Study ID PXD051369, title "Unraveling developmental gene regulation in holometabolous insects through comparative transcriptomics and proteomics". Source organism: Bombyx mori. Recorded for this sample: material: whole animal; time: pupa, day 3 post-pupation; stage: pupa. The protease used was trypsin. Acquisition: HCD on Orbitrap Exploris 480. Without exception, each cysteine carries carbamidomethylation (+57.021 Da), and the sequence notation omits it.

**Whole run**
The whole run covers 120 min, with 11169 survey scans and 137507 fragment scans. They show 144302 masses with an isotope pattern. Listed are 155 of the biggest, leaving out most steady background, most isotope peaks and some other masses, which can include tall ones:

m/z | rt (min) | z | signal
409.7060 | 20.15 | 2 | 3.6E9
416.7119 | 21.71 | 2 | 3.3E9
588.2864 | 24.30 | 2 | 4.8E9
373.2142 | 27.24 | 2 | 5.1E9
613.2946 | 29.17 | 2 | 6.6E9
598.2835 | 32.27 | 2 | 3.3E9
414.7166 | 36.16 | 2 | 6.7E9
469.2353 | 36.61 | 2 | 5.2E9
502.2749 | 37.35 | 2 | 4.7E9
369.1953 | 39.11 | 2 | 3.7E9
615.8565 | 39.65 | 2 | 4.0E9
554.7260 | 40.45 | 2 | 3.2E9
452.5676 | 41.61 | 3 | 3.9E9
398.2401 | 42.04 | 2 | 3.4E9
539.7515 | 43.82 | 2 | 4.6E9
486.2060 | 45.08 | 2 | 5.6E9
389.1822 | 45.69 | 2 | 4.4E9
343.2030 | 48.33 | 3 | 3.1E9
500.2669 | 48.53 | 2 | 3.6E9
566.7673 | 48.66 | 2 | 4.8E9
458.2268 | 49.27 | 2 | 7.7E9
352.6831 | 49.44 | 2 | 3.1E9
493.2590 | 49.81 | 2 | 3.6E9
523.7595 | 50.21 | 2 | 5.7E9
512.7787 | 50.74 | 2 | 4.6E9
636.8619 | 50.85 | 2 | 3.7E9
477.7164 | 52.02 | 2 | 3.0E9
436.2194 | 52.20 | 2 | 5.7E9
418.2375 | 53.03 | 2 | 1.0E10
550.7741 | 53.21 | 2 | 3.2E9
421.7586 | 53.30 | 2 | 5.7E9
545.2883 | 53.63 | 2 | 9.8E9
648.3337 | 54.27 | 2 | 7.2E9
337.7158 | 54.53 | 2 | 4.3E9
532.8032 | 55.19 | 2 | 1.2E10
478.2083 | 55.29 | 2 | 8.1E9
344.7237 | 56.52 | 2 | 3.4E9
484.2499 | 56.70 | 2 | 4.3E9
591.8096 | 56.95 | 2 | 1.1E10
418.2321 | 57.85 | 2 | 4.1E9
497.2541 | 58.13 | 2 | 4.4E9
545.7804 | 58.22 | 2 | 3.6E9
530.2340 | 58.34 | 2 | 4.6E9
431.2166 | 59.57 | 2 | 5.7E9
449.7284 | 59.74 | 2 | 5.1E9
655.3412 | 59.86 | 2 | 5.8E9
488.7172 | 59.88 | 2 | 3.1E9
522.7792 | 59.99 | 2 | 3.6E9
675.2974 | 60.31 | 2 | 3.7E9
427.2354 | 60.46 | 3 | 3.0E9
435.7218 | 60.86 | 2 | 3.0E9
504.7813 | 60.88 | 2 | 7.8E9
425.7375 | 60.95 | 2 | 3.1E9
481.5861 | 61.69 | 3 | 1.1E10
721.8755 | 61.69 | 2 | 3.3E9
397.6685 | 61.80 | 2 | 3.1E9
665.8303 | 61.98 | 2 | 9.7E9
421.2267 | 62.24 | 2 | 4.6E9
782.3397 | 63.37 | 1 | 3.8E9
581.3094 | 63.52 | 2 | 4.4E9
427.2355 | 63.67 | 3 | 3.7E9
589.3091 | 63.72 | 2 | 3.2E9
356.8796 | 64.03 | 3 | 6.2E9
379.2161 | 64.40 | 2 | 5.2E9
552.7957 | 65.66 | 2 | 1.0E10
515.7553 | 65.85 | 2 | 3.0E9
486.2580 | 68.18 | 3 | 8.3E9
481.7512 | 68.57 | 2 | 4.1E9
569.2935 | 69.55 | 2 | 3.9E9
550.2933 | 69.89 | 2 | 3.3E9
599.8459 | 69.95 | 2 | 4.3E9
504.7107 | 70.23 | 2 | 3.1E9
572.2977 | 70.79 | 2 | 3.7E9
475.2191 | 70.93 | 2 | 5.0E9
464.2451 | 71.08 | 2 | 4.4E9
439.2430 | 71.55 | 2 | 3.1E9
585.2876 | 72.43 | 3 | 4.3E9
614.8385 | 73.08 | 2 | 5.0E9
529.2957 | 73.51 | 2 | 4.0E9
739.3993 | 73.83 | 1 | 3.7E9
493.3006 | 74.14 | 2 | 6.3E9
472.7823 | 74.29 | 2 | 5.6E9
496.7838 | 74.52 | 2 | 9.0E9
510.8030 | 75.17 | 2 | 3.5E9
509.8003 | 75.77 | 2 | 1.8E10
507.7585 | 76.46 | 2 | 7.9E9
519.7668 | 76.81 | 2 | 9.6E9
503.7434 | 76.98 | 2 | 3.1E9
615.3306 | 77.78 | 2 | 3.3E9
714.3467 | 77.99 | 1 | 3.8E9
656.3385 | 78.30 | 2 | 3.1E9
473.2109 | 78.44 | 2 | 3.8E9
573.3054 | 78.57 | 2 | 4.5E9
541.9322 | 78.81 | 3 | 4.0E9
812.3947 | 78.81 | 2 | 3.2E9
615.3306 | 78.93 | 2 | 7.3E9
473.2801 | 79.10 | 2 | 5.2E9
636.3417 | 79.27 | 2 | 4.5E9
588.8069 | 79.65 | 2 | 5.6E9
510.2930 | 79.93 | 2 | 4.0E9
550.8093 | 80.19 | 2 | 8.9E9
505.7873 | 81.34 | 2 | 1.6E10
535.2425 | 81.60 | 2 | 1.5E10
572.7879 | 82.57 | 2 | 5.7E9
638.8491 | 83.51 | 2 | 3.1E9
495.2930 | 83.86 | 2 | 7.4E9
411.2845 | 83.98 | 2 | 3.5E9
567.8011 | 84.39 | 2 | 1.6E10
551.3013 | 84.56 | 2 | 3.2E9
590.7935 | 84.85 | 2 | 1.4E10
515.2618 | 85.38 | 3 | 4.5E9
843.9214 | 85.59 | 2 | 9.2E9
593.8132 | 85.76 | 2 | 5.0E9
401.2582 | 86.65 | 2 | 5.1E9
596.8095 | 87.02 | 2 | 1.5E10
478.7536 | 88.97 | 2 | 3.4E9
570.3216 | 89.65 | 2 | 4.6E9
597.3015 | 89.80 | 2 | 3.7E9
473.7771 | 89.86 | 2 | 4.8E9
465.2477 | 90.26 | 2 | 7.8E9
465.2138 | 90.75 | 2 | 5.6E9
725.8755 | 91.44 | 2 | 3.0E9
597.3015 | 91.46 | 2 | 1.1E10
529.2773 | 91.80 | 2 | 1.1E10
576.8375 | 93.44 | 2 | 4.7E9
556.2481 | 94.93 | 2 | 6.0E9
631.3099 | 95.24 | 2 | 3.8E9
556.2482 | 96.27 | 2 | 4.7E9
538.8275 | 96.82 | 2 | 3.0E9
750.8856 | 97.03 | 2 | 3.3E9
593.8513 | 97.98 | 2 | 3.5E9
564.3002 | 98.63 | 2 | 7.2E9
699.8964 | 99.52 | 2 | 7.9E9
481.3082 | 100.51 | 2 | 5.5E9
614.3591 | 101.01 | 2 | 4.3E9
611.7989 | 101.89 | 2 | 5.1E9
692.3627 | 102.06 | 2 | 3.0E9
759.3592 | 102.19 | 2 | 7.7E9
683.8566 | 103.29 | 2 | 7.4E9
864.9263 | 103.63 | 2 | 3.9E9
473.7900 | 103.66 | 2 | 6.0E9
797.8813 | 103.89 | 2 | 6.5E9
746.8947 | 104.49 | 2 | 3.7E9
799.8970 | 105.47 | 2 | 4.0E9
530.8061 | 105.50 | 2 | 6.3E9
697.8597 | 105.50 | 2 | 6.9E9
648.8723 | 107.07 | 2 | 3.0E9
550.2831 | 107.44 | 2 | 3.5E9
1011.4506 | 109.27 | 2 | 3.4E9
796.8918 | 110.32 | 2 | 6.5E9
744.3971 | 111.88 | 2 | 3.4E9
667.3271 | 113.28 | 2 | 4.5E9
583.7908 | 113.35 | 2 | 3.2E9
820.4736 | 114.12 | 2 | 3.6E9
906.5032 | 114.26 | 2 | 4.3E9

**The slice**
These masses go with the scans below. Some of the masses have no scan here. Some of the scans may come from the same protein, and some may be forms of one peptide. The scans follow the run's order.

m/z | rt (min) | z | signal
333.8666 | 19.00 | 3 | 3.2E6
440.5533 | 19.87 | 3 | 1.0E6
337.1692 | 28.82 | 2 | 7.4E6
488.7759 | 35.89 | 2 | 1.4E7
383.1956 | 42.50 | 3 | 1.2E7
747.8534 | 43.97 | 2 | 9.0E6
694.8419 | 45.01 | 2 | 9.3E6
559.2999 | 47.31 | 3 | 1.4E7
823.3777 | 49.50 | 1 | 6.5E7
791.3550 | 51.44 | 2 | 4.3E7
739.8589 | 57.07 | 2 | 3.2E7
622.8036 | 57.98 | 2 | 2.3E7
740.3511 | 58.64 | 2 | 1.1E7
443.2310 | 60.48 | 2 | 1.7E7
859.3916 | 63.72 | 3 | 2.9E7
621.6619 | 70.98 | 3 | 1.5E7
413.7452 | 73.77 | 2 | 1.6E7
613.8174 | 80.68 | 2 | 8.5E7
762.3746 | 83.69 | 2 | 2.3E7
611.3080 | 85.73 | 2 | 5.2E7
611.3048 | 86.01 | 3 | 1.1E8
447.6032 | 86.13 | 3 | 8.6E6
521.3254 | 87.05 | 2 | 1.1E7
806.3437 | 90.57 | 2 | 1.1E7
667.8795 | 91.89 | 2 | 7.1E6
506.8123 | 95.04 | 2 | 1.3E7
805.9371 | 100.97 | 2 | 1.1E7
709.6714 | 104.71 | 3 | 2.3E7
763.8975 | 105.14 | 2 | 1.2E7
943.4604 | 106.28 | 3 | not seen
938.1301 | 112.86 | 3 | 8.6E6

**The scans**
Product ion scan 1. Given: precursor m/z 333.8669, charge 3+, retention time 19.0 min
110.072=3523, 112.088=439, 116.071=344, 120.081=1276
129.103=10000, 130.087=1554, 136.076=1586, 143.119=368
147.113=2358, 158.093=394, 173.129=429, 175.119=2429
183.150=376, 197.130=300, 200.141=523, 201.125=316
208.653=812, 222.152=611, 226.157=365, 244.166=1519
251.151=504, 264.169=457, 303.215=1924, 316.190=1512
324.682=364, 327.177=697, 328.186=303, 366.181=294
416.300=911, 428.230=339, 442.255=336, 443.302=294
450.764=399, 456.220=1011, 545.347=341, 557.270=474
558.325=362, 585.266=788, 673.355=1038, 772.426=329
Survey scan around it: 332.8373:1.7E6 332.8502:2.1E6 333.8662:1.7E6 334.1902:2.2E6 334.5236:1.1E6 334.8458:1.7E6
Matched peaks: 129.10 (y1-H2O), 130.09 (y1-NH3), 147.11 (y1), 222.15 (y4^2+), 226.16 (y2-H2O), 244.17 (y2), 442.26 (y8-NH3^2+), 443.30 (y4), 450.76 (y8^2+), 558.33 (y5), 673.36 (y6), 772.43 (y7)
Putative IDs:
  VKVDDAKPK [very high, 99%]
Source protein: Serine/arginine repetitive matrix protein 1 (A0A8R1WNQ2)

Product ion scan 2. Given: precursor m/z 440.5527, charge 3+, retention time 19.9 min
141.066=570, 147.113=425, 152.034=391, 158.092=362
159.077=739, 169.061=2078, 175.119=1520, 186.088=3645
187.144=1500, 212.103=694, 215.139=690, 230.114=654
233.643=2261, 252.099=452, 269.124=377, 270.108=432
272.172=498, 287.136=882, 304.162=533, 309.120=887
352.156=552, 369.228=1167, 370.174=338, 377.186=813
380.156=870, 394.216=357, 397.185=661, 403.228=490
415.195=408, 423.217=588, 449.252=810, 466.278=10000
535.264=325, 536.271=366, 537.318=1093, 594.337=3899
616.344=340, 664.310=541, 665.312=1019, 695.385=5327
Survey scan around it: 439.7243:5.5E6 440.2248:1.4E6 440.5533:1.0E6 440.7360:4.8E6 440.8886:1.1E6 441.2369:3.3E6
Matched peaks: 158.09 (y1-NH3), 175.12 (y1), 287.14 (y2-NH3), 304.16 (y2), 403.23 (y3), 616.34 (y6)
Putative IDs:
  SQHVHDGGVVER [high, 90%]
Source protein: N-terminal acetyltransferase B complex subunit MDM20 homolog (A0A8R2G9D6)

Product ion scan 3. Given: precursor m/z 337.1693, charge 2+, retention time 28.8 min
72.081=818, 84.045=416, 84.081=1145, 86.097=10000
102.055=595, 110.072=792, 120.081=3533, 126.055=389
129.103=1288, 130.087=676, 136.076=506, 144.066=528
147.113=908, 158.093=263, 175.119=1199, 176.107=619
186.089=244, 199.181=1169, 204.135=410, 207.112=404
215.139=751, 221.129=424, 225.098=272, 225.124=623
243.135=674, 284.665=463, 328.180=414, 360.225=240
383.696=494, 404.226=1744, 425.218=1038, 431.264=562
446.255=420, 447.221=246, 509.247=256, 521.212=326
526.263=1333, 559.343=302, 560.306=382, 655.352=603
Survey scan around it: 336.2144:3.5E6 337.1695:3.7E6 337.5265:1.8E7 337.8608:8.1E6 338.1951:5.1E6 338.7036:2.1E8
Matched peaks: none
Putative IDs: no confident match

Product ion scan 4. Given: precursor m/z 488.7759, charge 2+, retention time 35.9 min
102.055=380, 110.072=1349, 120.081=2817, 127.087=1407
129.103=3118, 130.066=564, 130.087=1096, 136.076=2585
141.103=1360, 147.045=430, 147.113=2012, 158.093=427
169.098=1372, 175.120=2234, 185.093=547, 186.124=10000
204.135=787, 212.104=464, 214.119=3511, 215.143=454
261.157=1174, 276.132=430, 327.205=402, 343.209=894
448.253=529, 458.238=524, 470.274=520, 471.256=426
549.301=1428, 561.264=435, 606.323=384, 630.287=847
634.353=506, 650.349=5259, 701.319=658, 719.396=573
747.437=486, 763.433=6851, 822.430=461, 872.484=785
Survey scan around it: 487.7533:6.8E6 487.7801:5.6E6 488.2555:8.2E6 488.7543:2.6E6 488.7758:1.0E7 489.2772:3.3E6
Matched peaks: 158.09 (y1-NH3), 175.12 (y1), 186.12 (a2), 214.12 (b2), 327.21 (b3), 448.25 (y4), 549.30 (y5), 650.35 (y6), 763.43 (y7)
Putative IDs:
  NVITTTTAR [very high, 99%]
Source protein: a variant or close relative of Major facilitator superfamily (MFS) profile domain-containing protein (A0A8R2G854)

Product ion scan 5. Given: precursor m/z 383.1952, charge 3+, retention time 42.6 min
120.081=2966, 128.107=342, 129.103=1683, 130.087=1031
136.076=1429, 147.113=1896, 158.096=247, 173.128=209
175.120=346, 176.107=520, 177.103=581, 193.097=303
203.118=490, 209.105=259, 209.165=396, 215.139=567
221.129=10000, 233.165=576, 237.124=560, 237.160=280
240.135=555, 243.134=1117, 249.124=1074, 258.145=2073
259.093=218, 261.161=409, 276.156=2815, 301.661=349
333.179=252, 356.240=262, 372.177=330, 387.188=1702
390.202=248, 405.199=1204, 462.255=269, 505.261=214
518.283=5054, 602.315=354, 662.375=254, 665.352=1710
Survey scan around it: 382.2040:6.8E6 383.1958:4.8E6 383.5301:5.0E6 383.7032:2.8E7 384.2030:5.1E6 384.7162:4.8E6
Matched peaks: 129.10 (y1-H2O), 130.09 (y1-NH3), 136.08 (immonium Y), 147.11 (y1), 462.26 (y4), 662.38 (y6)
Putative IDs:
  NYAHSLDSIK [high, 90%]
Source protein: folate gamma-glutamyl hydrolase (A0A8R2R0W1)

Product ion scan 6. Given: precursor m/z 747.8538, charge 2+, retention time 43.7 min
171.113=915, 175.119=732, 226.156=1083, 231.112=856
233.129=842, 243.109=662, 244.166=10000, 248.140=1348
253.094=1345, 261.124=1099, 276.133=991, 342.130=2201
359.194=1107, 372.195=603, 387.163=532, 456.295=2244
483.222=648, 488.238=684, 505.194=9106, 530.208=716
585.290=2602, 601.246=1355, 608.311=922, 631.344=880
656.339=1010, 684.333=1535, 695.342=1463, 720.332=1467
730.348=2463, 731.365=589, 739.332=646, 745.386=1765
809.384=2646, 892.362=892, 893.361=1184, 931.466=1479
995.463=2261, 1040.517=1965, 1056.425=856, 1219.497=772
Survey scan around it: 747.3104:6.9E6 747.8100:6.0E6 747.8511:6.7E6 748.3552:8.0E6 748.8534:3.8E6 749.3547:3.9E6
Matched peaks: 171.11 (b2), 483.22 (b5-NH3), 608.31 (y6), 631.34 (y7-CH4SO), 695.34 (y7), 745.39 (y8-CH4SO), 809.38 (y8), 931.47 (y9-CH4SO), 995.46 (y9)
Putative IDs:
  IGSNQWNSGGM(ox)TVK [high, 90%]
Source protein: Peptidase S1 domain-containing protein (101739872, A0A8R2AKE8)

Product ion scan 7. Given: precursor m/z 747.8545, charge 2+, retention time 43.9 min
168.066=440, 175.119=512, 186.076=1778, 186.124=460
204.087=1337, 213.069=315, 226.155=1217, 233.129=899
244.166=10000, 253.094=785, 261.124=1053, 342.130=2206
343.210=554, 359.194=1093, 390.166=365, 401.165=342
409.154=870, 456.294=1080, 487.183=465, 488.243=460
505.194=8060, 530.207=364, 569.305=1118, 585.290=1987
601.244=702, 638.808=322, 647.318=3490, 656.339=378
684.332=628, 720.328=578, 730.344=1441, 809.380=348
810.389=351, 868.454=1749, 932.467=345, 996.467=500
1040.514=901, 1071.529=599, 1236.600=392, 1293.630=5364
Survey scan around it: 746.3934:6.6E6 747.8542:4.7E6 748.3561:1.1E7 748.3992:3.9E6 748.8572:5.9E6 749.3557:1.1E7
Matched peaks: 809.38 (y8), 810.39 (y8 isotope)
Putative IDs:
  IGSNQWNSGGM(ox)TVK [low, 60%]
Source protein: Peptidase S1 domain-containing protein (101739872, A0A8R2AKE8), if the peptide is right

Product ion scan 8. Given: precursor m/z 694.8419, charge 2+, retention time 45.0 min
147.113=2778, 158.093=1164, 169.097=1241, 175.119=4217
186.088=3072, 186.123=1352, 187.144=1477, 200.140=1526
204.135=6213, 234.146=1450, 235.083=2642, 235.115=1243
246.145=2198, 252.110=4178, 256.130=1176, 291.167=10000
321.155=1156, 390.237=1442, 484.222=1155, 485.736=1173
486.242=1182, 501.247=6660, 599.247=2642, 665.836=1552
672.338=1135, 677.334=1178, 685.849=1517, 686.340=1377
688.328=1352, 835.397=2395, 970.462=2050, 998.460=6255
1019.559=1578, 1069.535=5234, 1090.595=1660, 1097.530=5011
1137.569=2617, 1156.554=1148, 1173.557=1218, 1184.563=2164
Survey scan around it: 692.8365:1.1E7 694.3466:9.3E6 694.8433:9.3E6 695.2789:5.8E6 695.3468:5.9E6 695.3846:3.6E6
Matched peaks: 147.11 (y1), 235.08 (b2-NH3), 252.11 (b2), 1137.57 (y9)
Putative IDs:
  NHPHWDVENIK [low, 60%]
Source protein: Peptidase S1 domain-containing protein (101739872, A0A8R2AKE8), if the peptide is right

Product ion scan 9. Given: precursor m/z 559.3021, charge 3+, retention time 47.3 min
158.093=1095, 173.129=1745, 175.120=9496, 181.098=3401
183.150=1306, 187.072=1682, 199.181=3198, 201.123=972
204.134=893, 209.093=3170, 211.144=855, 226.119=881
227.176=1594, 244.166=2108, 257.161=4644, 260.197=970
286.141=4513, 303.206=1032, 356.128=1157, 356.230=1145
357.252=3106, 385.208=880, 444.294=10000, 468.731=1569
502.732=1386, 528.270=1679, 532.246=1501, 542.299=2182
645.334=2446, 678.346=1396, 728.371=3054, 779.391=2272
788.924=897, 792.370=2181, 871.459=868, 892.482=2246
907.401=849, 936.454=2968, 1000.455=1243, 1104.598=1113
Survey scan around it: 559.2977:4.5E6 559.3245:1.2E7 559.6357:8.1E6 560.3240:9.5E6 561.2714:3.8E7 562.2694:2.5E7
Matched peaks: 173.13 (a2), 201.12 (b2), 260.20 (y2), 357.25 (y3), 788.92 (y13^2+), 1104.60 (y9)
Putative IDs:
  VTENKEDFEVKPLK [high, 90%]
Source protein: Major facilitator superfamily (MFS) profile domain-containing protein (A0A8R2G854)

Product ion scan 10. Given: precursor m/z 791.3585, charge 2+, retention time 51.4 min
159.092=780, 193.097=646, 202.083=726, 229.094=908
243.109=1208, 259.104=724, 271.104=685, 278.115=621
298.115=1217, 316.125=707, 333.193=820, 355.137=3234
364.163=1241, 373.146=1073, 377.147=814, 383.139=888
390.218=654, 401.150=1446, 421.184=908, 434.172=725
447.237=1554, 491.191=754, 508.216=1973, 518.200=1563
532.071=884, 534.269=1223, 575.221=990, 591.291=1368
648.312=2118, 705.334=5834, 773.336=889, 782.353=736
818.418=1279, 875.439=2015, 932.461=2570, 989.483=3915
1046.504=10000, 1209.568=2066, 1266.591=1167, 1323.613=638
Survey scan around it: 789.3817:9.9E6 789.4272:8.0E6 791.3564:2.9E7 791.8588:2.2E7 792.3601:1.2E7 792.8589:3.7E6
Matched peaks: 159.09 (immonium W), 202.08 (b3), 229.09 (internal GGGG), 259.10 (b4), 278.12 (internal GGY), 298.12 (b5-H2O), 316.13 (b5), 333.19 (y2), 355.14 (b6-H2O), 373.15 (b6), 390.22 (y3), 447.24 (y4), 518.20 (b7-H2O), 534.27 (y5), 575.22 (b8-H2O), 591.29 (y6), 648.31 (y7), 705.33 (y8), 782.35 (p-H2O^2+), 818.42 (y9), 875.44 (y10), 932.46 (y11), 989.48 (y12), 1046.50 (y13), 1209.57 (y14), 1266.59 (y15), 1323.61 (y16)
Putative IDs:
  SGGGGGYGGGGLGGGSGGWK [very high, 99%]
Source protein: Putative cuticle protein (BmorCPG15, C0H6E2)

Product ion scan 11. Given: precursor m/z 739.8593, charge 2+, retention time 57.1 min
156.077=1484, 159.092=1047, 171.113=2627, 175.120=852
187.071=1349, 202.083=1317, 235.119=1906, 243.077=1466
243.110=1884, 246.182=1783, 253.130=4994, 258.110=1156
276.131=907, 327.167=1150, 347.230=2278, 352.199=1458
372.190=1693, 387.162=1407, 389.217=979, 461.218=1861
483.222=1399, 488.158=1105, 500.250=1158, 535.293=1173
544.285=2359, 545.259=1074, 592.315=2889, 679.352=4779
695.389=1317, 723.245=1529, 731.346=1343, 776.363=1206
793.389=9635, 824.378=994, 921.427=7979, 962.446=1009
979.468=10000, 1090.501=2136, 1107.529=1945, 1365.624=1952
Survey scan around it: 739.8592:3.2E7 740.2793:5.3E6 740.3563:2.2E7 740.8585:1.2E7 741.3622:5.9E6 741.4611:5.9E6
Compared with scan 6, the neutral mass is about 15.99 Da lighter. The peaks in common include scan 6's b2. Moved by the same mass: that scan's y6 to 592.32, y7 to 679.35, y8 to 793.39, y9 to 979.47.
Matched peaks: 159.09 (immonium W), 171.11 (b2), 202.08 (internal SN), 243.11 (internal NQ), 246.18 (y2), 347.23 (y3), 372.19 (b4), 387.16 (internal GSNQ), 483.22 (b5-NH3), 500.25 (b5), 535.29 (y5), 545.26 (y10-H2O^2+), 592.32 (y6), 679.35 (y7), 731.35 (p-NH3^2+), 776.36 (y8-NH3), 793.39 (y8), 962.45 (y9-NH3), 979.47 (y9), 1090.50 (y10-NH3), 1107.53 (y10), 1365.62 (y13)
Putative IDs:
  IGSNQWNSGGMTVK [very high, 99%]
Source protein: Peptidase S1 domain-containing protein (101739872, A0A8R2AKE8)

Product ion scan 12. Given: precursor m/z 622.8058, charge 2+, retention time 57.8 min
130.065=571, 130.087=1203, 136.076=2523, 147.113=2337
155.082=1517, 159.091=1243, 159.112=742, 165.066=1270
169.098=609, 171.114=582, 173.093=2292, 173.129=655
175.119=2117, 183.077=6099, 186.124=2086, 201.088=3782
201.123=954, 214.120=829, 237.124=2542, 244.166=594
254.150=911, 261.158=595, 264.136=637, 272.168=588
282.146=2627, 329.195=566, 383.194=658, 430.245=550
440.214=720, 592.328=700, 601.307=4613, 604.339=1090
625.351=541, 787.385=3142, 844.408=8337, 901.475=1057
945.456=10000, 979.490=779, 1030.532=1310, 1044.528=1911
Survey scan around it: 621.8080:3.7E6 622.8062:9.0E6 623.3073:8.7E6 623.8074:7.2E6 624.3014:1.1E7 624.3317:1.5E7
Matched peaks: 155.08 (internal GP), 159.09 (immonium W), 173.09 (a2), 173.13 (internal VT-CO), 175.12 (y1), 183.08 (b2-H2O), 201.09 (b2), 201.12 (internal VT), 282.15 (b3-H2O), 329.20 (y3), 383.19 (b4-H2O), 430.25 (y4), 440.21 (b5-H2O), 601.31 (y6), 787.39 (y7), 844.41 (y8), 945.46 (y9), 1044.53 (y10)
Putative IDs:
  (ac)-ASVTGWGNTGPR [high, 85%]
Source protein: Peptidase S1 domain-containing protein (101739872, A0A8R2AKE8)

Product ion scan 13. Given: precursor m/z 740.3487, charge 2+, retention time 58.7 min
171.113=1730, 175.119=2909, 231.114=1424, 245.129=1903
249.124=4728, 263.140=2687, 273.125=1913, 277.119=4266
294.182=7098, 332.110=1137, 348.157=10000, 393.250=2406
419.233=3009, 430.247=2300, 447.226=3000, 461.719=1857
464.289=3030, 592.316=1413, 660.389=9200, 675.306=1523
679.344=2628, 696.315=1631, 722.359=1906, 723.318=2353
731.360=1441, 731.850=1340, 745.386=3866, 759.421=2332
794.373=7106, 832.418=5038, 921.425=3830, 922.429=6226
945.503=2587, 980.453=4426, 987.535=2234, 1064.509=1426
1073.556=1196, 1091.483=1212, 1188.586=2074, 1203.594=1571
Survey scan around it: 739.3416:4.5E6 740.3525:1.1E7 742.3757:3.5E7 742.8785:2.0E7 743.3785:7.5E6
Compared with scan 11, this peptide measures about 0.98 Da heavier. The peaks in common include that scan's b2, y6 and y7. Shifted by that mass: that scan's y8 to 794.37, y9 to 980.45.
Matched peaks: 171.11 (b2), 592.32 (y6), 679.34 (y7), 794.37 (y8), 980.45 (y9), 1091.48 (y10-NH3)
Putative IDs:
  IGSNQWN(deam)SGGMTVK [high, 90%]
Source protein: Peptidase S1 domain-containing protein (101739872, A0A8R2AKE8)

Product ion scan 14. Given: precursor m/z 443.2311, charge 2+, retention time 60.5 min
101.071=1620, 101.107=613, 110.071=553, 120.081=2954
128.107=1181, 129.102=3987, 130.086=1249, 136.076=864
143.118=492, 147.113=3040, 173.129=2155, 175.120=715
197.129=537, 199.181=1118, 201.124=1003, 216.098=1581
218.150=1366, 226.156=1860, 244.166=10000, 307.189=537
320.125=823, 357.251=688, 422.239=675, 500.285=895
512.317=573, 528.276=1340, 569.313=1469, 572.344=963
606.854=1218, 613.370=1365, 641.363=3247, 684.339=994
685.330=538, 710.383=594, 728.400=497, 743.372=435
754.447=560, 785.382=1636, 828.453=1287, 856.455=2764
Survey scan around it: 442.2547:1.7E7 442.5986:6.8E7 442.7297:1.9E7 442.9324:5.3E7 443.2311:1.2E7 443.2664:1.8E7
Matched peaks: none
Putative IDs: none found
Several fragments fit a peptide of similar m/z: ILREELSQIPK, 3+, precursor 442.60. Ions: 147.11 (y1), 244.17 (y2), 357.25 (y3), 512.32 (b4), 572.34 (y5), 641.36 (b5), 754.45 (b6)

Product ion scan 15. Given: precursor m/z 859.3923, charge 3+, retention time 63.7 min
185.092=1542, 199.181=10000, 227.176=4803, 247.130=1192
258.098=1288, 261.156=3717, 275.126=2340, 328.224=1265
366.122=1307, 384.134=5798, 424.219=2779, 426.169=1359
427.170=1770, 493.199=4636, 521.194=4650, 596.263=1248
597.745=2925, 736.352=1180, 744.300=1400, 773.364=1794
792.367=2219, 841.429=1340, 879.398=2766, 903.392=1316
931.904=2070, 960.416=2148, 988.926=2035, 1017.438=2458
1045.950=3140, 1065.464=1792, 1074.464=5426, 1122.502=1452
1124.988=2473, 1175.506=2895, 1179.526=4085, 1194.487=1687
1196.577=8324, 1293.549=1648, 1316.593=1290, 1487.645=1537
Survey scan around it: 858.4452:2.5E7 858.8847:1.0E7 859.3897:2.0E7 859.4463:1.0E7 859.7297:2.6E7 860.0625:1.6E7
Matched peaks: 199.18 (a2), 227.18 (b2), 328.22 (b3), 792.37 (y9), 879.40 (y10), 903.39 (y21^2+), 931.90 (y22^2+), 960.42 (y23^2+), 988.93 (y24^2+), 1017.44 (y25^2+), 1045.95 (y26^2+), 1074.46 (y27^2+), 1122.50 (y12), 1124.99 (y28^2+), 1175.51 (y29^2+), 1179.53 (y13), 1316.59 (y14), 1487.65 (y17)
Putative IDs:
  IITTGGGGGGGGGFGGGHGGWSGGGGSSGWK [very high, 99%]
Source protein: Putative cuticle protein (BmorCPG15, C0H6E2)

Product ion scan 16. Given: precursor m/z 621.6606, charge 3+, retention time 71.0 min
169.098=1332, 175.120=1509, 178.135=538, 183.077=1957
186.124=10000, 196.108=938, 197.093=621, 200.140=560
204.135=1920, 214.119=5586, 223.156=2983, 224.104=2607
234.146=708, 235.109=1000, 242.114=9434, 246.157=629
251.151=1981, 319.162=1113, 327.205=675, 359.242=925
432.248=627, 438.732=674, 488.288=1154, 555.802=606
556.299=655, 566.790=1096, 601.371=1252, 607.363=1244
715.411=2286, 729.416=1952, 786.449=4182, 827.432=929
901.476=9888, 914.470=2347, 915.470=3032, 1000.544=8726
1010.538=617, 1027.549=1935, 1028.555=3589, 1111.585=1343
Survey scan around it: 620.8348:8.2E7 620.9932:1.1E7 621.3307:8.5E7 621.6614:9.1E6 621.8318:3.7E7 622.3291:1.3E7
Matched peaks: 186.12 (y2-H2O), 204.14 (y2), 223.16 (a2), 251.15 (b2), 319.16 (y3), 432.25 (y4), 566.79 (b10^2+), 607.36 (b6), 729.42 (y7)
Putative IDs:
  HILTAAHCIDPSIIDGK isolated at M+2 [high, 85%]
Source protein: Peptidase S1 domain-containing protein (101739872, A0A8R2AKE8)

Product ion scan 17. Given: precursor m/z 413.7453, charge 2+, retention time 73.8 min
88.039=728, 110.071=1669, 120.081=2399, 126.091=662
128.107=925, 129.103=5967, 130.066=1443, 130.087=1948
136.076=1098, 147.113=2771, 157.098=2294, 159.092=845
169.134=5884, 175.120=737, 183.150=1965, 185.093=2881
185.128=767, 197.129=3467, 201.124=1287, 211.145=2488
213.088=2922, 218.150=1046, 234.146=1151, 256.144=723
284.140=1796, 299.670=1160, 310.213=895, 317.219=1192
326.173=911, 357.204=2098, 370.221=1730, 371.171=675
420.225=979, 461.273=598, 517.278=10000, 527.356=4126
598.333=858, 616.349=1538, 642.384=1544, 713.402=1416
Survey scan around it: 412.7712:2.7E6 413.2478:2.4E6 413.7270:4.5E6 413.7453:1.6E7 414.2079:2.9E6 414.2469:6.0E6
Matched peaks: 129.10 (y1-H2O), 130.09 (y1-NH3), 147.11 (y1), 159.09 (immonium W), 183.15 (a2), 211.15 (b2), 234.15 (y2), 299.67 (y5-H2O^2+), 310.21 (b3), 357.20 (y6^2+), 371.17 (internal PWS), 420.23 (y3), 517.28 (y4), 598.33 (y5-H2O), 616.35 (y5), 713.40 (y6)
Putative IDs:
  LPVPWSK [very high, 99%]
Source protein: Major facilitator superfamily (MFS) profile domain-containing protein (A0A8R2G854)

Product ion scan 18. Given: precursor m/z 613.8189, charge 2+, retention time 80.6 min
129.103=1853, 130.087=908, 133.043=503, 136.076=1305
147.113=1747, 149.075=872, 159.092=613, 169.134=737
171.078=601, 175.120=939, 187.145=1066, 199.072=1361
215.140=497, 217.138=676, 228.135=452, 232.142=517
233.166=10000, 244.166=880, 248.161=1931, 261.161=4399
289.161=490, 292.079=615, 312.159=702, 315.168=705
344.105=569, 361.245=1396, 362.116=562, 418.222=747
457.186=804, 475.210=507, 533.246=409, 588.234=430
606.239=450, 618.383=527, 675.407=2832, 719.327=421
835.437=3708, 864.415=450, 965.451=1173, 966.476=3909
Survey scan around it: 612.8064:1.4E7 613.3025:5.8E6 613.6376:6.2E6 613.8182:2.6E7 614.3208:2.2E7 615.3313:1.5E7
Matched peaks: 129.10 (y1-H2O), 130.09 (y1-NH3), 133.04 (immonium C(cam)), 147.11 (y1), 187.15 (internal IT-CO), 215.14 (internal IT), 233.17 (a2), 248.16 (y2), 261.16 (b2), 292.08 (internal MC), 315.17 (internal GGSI), 361.25 (y3), 362.12 (internal CGGS), 418.22 (y8^2+), 618.38 (y6), 675.41 (y7), 835.44 (y8), 966.48 (y9)
Putative IDs:
  FLMCGGSIITK [very high, 99%]
Source protein: Peptidase S1 domain-containing protein (101739872, A0A8R2AKE8)

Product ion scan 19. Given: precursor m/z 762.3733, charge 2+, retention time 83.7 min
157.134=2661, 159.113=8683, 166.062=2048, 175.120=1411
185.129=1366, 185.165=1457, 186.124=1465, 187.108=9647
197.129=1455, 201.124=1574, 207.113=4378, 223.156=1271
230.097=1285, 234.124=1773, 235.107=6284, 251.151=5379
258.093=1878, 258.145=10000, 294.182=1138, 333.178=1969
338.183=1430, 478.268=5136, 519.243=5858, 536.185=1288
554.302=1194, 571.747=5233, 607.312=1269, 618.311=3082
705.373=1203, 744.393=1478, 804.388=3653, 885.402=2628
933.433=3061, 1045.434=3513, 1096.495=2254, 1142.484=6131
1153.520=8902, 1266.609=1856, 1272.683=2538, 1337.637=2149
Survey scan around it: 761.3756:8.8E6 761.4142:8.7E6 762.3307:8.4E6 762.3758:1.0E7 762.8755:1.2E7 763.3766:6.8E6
Matched peaks: 157.13 (internal AL-CO), 159.11 (a2), 185.13 (internal AL), 187.11 (b2), 258.15 (b3), 333.18 (y3), 519.24 (y5), 618.31 (y6), 804.39 (y7), 933.43 (y8), 1096.50 (y9), 1153.52 (y10), 1266.61 (y11), 1337.64 (y12)
Putative IDs:
  SVALGYEWVGEGEK [very high, 99%]
Source protein: Peptidase S1 domain-containing protein (101739872, A0A8R2AKE8)
Likely also present: YAFPCYDEPSFK, 2+, precursor 762.33. Ions: 235.11 (b2), 294.18 (y2), 478.27 (y4), 607.31 (y5), 885.40 (y7), 1045.43 (y8), 1142.48 (y9)

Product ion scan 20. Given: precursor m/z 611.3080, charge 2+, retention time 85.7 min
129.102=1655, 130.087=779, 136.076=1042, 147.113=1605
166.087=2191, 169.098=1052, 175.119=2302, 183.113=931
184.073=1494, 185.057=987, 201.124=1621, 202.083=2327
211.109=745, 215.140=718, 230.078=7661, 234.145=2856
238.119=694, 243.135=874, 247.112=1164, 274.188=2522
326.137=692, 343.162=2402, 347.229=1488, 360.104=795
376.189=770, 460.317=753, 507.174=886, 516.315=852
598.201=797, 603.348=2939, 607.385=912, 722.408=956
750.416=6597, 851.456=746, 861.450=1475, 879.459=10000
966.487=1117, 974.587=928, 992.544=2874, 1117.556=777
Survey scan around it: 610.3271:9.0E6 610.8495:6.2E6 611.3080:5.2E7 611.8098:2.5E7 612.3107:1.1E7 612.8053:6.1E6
Matched peaks: 175.12 (y1), 183.11 (internal SL-H2O), 201.12 (internal SL), 202.08 (a2), 215.14 (internal IE-CO), 230.08 (b2), 243.14 (internal IE), 274.19 (y2), 326.14 (b3-NH3), 343.16 (b3), 516.32 (y4), 603.35 (y5), 750.42 (y6), 861.45 (y7-H2O), 879.46 (y7), 992.54 (y8)
Putative IDs:
  NDIEFSLEVR [very high, 99%]
Source protein: Peptidase S1 domain-containing protein (101739872, A0A8R2AKE8)

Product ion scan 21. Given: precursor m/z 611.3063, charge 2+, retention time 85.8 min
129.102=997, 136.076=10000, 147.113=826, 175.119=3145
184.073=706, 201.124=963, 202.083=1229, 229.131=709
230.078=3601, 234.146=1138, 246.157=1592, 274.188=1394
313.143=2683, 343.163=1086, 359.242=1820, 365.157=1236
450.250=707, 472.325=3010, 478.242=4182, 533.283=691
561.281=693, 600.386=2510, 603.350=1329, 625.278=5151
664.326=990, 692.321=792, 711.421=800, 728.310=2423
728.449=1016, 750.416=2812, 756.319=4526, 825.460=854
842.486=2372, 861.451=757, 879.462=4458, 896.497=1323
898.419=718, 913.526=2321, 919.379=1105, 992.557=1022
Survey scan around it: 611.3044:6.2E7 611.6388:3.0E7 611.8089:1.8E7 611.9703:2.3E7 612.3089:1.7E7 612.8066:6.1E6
The same precursor as scan 20 and at about the same time. Recurring here: scan 20's b2, b3, y1, y2, y5, y6, y7 and y8.
Matched peaks: 175.12 (y1), 202.08 (a2), 230.08 (b2), 274.19 (y2), 343.16 (b3), 603.35 (y5), 750.42 (y6), 861.45 (y7-H2O), 879.46 (y7), 992.56 (y8)
Putative IDs:
  NDIEFSLEVR [high, 90%]
Source protein: Peptidase S1 domain-containing protein (101739872, A0A8R2AKE8)

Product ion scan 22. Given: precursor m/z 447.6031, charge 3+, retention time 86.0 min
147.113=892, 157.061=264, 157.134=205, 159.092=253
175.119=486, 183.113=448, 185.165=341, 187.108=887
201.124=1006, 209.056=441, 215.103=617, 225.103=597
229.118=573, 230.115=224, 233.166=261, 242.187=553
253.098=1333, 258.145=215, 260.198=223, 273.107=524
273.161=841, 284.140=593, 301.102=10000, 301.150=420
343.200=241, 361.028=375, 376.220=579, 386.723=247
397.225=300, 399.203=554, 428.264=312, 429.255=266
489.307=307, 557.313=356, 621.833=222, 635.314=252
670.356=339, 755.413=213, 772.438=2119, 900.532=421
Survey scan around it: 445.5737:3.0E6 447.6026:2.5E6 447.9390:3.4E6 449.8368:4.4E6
Matched peaks: 147.11 (y1), 159.09 (immonium W), 201.12 (a2), 229.12 (b2), 258.15 (y2-NH3), 343.20 (internal ITQ), 376.22 (y3), 386.72 (y6^2+), 397.23 (internal PWI), 489.31 (y4), 755.41 (y6-NH3), 772.44 (y6), 900.53 (y7)
Putative IDs:
  LDVLKPWITQK [very high, 99%]
Source protein: Serine/arginine repetitive matrix protein 1 (A0A8R1WNQ2)

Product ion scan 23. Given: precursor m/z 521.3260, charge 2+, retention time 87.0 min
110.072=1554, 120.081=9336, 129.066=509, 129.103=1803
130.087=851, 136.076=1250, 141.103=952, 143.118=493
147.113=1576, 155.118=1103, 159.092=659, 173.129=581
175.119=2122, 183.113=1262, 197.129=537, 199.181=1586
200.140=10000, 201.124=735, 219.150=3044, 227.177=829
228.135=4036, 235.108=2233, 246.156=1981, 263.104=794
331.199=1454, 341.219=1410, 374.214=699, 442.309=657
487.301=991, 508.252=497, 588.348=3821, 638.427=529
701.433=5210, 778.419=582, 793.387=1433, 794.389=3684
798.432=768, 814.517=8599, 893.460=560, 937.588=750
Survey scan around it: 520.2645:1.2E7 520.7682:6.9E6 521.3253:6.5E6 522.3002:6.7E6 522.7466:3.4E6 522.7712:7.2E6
Matched peaks: 175.12 (y1), 199.18 (internal IL-CO), 200.14 (a2), 227.18 (internal IL), 228.14 (b2), 341.22 (b3), 374.21 (y3), 487.30 (y4), 588.35 (y5), 701.43 (y6), 814.52 (y7)
Putative IDs:
  NILLTLAQR [very high, 98%]
Source protein: N-terminal acetyltransferase B complex subunit MDM20 homolog (A0A8R2G9D6)

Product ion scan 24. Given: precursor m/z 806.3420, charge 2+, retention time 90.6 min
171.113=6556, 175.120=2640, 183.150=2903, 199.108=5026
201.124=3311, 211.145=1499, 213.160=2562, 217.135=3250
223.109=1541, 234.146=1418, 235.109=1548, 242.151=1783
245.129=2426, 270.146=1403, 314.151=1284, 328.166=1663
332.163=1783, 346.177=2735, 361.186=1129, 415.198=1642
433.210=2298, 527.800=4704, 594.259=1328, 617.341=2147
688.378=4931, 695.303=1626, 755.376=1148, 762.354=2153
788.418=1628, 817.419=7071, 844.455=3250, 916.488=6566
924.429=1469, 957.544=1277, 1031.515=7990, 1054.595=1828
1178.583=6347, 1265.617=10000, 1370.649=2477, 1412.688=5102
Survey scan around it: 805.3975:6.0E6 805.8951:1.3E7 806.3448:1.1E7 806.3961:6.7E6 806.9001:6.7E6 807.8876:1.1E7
Matched peaks: none
Putative IDs: no reliable match
Several fragments fit a peptide of similar m/z: TPFSFDVEATNINR, 2+, precursor 805.90. Ions: 175.12 (y1), 199.11 (b2), 346.18 (b3), 433.21 (b4), 617.34 (y5), 688.38 (y6), 695.30 (b6), 817.42 (y7), 916.49 (y8), 1031.52 (y9), 1178.58 (y10), 1265.62 (y11), 1412.69 (y12)

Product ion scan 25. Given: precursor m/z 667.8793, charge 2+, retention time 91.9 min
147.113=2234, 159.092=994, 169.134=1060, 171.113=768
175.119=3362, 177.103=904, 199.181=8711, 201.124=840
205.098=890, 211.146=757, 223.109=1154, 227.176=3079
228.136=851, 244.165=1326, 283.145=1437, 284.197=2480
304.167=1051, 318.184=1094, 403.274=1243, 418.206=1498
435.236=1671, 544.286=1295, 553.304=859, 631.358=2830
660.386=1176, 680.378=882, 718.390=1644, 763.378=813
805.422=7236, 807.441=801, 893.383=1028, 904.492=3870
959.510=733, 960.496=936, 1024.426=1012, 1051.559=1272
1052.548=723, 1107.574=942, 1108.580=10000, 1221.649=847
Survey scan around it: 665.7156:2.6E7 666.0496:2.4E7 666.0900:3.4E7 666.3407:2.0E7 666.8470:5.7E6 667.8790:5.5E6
Matched peaks: 171.11 (internal IG), 175.12 (y1), 177.10 (internal GF-CO), 199.18 (a2), 205.10 (internal GF), 227.18 (b2), 284.20 (b3), 304.17 (internal GFV), 318.18 (internal IGF), 418.21 (y3-NH3), 435.24 (y3), 631.36 (y5), 718.39 (y6), 805.42 (y7), 904.49 (y8), 1051.56 (y9), 1108.58 (y10)
Putative IDs:
  IIGFVSSPVPYR [very high, 99%]
Source protein: N-terminal acetyltransferase B complex subunit MDM20 homolog (A0A8R2G9D6)

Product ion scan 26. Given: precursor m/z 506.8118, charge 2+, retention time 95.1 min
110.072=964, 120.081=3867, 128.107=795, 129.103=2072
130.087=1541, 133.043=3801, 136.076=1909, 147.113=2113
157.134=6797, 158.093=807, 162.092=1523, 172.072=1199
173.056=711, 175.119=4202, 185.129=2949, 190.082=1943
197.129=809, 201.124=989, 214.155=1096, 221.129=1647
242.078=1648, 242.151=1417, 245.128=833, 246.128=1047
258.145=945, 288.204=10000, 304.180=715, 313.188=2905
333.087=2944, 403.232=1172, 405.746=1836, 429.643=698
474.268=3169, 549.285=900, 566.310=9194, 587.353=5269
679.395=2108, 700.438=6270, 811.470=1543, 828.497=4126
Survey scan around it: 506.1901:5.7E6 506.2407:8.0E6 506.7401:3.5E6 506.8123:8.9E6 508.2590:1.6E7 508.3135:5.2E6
Matched peaks: 157.13 (a2), 158.09 (y1-NH3), 175.12 (y1), 185.13 (b2), 214.16 (internal LQ-CO), 242.15 (internal LQ), 288.20 (y2), 313.19 (b3), 403.23 (y3), 405.75 (y7-H2O^2+), 474.27 (y4), 587.35 (y5), 700.44 (y6), 811.47 (y7-NH3), 828.50 (y7)
Putative IDs:
  ALQLLADLR [very high, 99%]
Source protein: N-terminal acetyltransferase B complex subunit MDM20 homolog (A0A8R2G9D6)

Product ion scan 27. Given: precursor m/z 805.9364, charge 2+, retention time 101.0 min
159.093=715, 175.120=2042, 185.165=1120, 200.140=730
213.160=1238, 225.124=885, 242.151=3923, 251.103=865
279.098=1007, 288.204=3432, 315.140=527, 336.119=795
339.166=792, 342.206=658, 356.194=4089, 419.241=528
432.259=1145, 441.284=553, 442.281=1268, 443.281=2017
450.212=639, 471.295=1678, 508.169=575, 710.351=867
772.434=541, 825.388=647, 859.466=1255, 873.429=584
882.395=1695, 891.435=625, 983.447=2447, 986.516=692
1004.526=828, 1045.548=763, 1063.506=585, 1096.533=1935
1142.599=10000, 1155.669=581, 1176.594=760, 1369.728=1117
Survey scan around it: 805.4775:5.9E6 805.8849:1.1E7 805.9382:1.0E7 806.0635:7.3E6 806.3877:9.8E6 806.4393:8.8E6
Matched peaks: 159.09 (immonium W), 175.12 (y1), 225.12 (b2-NH3), 242.15 (b2), 288.20 (y2), 339.17 (b3-NH3), 342.21 (internal LDI), 356.19 (b3), 772.43 (y7), 859.47 (y8), 1045.55 (y9), 1142.60 (y10), 1369.73 (y12)
Putative IDs:
  LQNLPWSANALDIR [very high, 99%]
Source protein: RRM domain-containing protein (A0A8R1WII2)
Likely also present: DYGVLDEETGIPFR, 2+, precursor 805.89. Ions: 279.10 (b2), 336.12 (b3), 419.24 (y3), 1063.51 (y9), 1176.59 (y10)

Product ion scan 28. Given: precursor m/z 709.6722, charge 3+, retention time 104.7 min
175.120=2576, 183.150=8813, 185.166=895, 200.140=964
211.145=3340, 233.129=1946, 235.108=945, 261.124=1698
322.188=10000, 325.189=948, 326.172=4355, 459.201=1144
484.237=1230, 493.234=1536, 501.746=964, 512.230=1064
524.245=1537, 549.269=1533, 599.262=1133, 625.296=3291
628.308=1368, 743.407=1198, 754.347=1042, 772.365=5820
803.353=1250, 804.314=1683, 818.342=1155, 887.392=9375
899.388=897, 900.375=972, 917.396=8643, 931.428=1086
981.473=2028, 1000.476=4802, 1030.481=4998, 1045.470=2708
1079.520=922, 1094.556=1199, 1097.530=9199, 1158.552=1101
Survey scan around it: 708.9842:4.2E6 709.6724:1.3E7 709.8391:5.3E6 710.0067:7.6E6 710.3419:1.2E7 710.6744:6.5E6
Matched peaks: 175.12 (y1), 183.15 (internal LP-CO), 211.15 (internal LP), 235.11 (internal SF), 322.19 (y2), 325.19 (internal NLP), 326.17 (internal PLD), 459.20 (b8^2+), 484.24 (a4), 512.23 (b4), 524.25 (y4), 549.27 (y9^2+), 599.26 (b5), 625.30 (y5), 754.35 (y6-H2O), 772.37 (y6), 803.35 (b7), 887.39 (y7), 899.39 (b8-H2O), 900.38 (b8-NH3), 917.40 (b8), 1000.48 (y8), 1030.48 (b9), 1079.52 (y9-H2O), 1097.53 (y9)
Putative IDs:
  ITCHSFGNLPLDFTSDFR [very high, 99%]
Source protein: folate gamma-glutamyl hydrolase (A0A8R2R0W1)

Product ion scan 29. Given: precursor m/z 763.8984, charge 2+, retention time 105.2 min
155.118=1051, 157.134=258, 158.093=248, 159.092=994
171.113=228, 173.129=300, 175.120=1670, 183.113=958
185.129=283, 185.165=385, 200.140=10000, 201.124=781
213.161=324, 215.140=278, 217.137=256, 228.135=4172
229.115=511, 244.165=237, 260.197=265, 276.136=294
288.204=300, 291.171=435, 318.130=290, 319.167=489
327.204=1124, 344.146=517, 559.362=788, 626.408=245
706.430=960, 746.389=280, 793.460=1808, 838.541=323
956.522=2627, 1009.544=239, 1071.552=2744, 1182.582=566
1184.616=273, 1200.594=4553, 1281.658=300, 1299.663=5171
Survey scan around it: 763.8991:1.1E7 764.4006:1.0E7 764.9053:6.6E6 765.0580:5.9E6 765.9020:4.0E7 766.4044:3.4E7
Matched peaks: 158.09 (y1-NH3), 175.12 (y1), 185.17 (internal IV-CO), 200.14 (a2), 213.16 (internal IV), 215.14 (internal TL), 228.14 (b2), 288.20 (y2), 327.20 (b3), 344.15 (internal VED), 559.36 (y5), 706.43 (y6), 793.46 (y7), 956.52 (y8), 1071.55 (y9), 1182.58 (y10-H2O), 1200.59 (y10), 1281.66 (y11-H2O), 1299.66 (y11)
Putative IDs:
  NIVEDYSFGTLLR [very high, 99%]
Source protein: Polysaccharide biosynthesis domain-containing protein (A0A8R2R4C3)

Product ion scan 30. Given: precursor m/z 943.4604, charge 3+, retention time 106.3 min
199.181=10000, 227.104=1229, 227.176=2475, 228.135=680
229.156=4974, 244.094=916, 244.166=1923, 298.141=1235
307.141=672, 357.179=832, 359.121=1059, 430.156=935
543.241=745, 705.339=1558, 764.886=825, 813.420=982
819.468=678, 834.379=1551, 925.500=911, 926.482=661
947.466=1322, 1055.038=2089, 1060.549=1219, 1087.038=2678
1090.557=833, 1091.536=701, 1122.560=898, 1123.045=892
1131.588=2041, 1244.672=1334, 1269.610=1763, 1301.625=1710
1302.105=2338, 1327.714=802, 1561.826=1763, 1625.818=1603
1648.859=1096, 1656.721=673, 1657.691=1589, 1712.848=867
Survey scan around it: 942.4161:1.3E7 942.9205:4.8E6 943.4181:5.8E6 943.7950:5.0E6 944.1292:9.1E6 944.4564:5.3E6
Matched peaks: 199.18 (a2), 227.10 (internal PE), 227.18 (b2), 228.14 (internal IGG), 244.09 (internal GGE), 298.14 (internal APE), 357.18 (internal IGGE), 359.12 (internal GGED), 705.34 (y5), 764.89 (y12^2+), 813.42 (y13^2+), 834.38 (y6), 947.47 (y7), 1060.55 (y8), 1087.04 (y18^2+), 1122.56 (y19^2+), 1131.59 (y9), 1244.67 (y10), 1327.71 (y11-CH4SO), 1561.83 (y13-CH4SO), 1625.82 (y13), 1648.86 (y14-CH4SO), 1712.85 (y14)
Putative IDs:
  IIGGEDAPEAYSPHM(ox)IALIEGYYFR [very high, 99%]
Source protein: Peptidase S1 domain-containing protein (101739872, A0A8R2AKE8)

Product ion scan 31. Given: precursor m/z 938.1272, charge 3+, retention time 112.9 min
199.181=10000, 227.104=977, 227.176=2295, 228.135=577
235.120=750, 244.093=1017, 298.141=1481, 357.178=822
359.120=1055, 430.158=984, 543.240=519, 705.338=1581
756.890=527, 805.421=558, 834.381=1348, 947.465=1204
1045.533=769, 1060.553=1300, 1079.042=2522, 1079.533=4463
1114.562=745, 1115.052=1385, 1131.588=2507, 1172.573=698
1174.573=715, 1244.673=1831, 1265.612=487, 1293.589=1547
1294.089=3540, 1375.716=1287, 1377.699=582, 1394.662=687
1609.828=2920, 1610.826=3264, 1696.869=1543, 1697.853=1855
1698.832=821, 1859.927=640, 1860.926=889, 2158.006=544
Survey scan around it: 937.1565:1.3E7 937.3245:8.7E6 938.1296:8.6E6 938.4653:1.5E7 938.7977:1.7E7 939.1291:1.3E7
Compared with scan 30, this peptide measures about 16.00 Da lighter. Shared peaks include scan 30's b2, y5, y6, y7, y8, y9 and y10. Shifted by that mass, divided by the ion's charge: that scan's y12^2+ to 756.89, y13 to 1609.83, y13^2+ to 805.42, y14 to 1696.87, y18^2+ to 1079.04.
Matched peaks: 199.18 (a2), 227.10 (internal PE), 227.18 (b2), 228.14 (internal IGG), 235.12 (internal PH), 244.09 (internal GGE), 298.14 (internal APE), 357.18 (internal IGGE), 359.12 (internal GGED), 705.34 (y5), 756.89 (y12^2+), 805.42 (y13^2+), 834.38 (y6), 947.47 (y7), 1060.55 (y8), 1079.04 (y18^2+), 1114.56 (y19^2+), 1131.59 (y9), 1244.67 (y10), 1375.72 (y11), 1609.83 (y13), 1610.83 (y13 isotope), 1696.87 (y14), 1859.93 (y15), 1860.93 (y15 isotope)
Putative IDs:
  IIGGEDAPEAYSPHMIALIEGYYFR [very high, 99%]
Source protein: Peptidase S1 domain-containing protein (101739872, A0A8R2AKE8)

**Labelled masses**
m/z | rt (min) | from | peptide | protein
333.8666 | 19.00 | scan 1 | VKVDDAKPK | Serine/arginine repetitive matrix protein 1 (A0A8R1WNQ2)
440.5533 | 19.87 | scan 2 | SQHVHDGGVVER | N-terminal acetyltransferase B complex subunit MDM20 homolog (A0A8R2G9D6)
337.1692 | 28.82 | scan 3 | unassigned | -
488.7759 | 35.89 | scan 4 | NVITTTTAR | a variant or close relative of Major facilitator superfamily (MFS) profile domain-containing protein (A0A8R2G854)
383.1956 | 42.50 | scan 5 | NYAHSLDSIK | folate gamma-glutamyl hydrolase (A0A8R2R0W1)
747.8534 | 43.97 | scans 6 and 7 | IGSNQWNSGGM(ox)TVK | Peptidase S1 domain-containing protein (A0A8R2AKE8)
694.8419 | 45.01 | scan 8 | NHPHWDVENIK (uncertain) | Peptidase S1 domain-containing protein (A0A8R2AKE8), if the peptide is right
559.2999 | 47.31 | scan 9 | VTENKEDFEVKPLK | Major facilitator superfamily (MFS) profile domain-containing protein (A0A8R2G854)
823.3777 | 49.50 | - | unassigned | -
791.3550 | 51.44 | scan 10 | SGGGGGYGGGGLGGGSGGWK | BmorCPG15
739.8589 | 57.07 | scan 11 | IGSNQWNSGGMTVK | Peptidase S1 domain-containing protein (A0A8R2AKE8)
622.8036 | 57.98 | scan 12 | (ac)-ASVTGWGNTGPR | Peptidase S1 domain-containing protein (A0A8R2AKE8)
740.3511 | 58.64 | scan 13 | IGSNQWN(deam)SGGMTVK | Peptidase S1 domain-containing protein (A0A8R2AKE8)
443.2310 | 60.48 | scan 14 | unassigned | -
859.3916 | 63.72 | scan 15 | IITTGGGGGGGGGFGGGHGGWSGGGGSSGWK | BmorCPG15
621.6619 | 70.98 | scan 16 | HILTAAHCIDPSIIDGK isolated at M+2 | Peptidase S1 domain-containing protein (A0A8R2AKE8)
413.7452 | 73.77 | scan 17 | LPVPWSK | Major facilitator superfamily (MFS) profile domain-containing protein (A0A8R2G854)
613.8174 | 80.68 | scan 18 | FLMCGGSIITK | Peptidase S1 domain-containing protein (A0A8R2AKE8)
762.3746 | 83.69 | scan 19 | SVALGYEWVGEGEK | Peptidase S1 domain-containing protein (A0A8R2AKE8)
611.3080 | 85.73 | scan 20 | NDIEFSLEVR | Peptidase S1 domain-containing protein (A0A8R2AKE8)
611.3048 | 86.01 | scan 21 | NDIEFSLEVR | Peptidase S1 domain-containing protein (A0A8R2AKE8)
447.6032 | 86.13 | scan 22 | LDVLKPWITQK | Serine/arginine repetitive matrix protein 1 (A0A8R1WNQ2)
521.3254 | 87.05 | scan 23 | NILLTLAQR | N-terminal acetyltransferase B complex subunit MDM20 homolog (A0A8R2G9D6)
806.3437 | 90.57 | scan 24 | unassigned | -
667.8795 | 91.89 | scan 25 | IIGFVSSPVPYR | N-terminal acetyltransferase B complex subunit MDM20 homolog (A0A8R2G9D6)
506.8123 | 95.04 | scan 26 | ALQLLADLR | N-terminal acetyltransferase B complex subunit MDM20 homolog (A0A8R2G9D6)
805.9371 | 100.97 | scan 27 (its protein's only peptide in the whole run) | LQNLPWSANALDIR | RRM domain-containing protein (A0A8R1WII2) (rests on one peptide)
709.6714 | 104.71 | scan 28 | ITCHSFGNLPLDFTSDFR | folate gamma-glutamyl hydrolase (A0A8R2R0W1)
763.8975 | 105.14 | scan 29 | NIVEDYSFGTLLR | Polysaccharide biosynthesis domain-containing protein (A0A8R2R4C3)
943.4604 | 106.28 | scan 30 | IIGGEDAPEAYSPHM(ox)IALIEGYYFR | Peptidase S1 domain-containing protein (A0A8R2AKE8)
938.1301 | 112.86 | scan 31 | IIGGEDAPEAYSPHMIALIEGYYFR | Peptidase S1 domain-containing protein (A0A8R2AKE8)

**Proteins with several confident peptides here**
- Scans 1 and 22: 2 peptides of Serine/arginine repetitive matrix protein 1 (A0A8R1WNQ2). These scans cover residues 43-53 and 811-819 of its 938 residues.
- Scans 2, 23, 25 and 26: 4 peptides of N-terminal acetyltransferase B complex subunit MDM20 homolog (A0A8R2G9D6). These scans cover residues 5-16, 173-181, 542-550 and 722-733 of its 922 residues.
- Scans 4, 9 and 17: 3 peptides of Major facilitator superfamily (MFS) profile domain-containing protein (A0A8R2G854) or of its close relatives.
- Scans 5 and 28: 2 peptides of folate gamma-glutamyl hydrolase (A0A8R2R0W1). These scans cover residues 225-242 and 330-339 of its 399 residues.
- Scans 6, 11, 12, 13, 16, 18, 19, 20, 21, 30 and 31: 7 peptides of Peptidase S1 domain-containing protein (101739872, A0A8R2AKE8). These scans cover residues 29-64, 66-82, 91-104 and 130-165 of its 296 residues. Scans 7 and 8 may belong here too.
- Scans 10 and 15: 2 peptides of Putative cuticle protein (BmorCPG15, C0H6E2). These scans cover residues 93-143 of its 170 residues.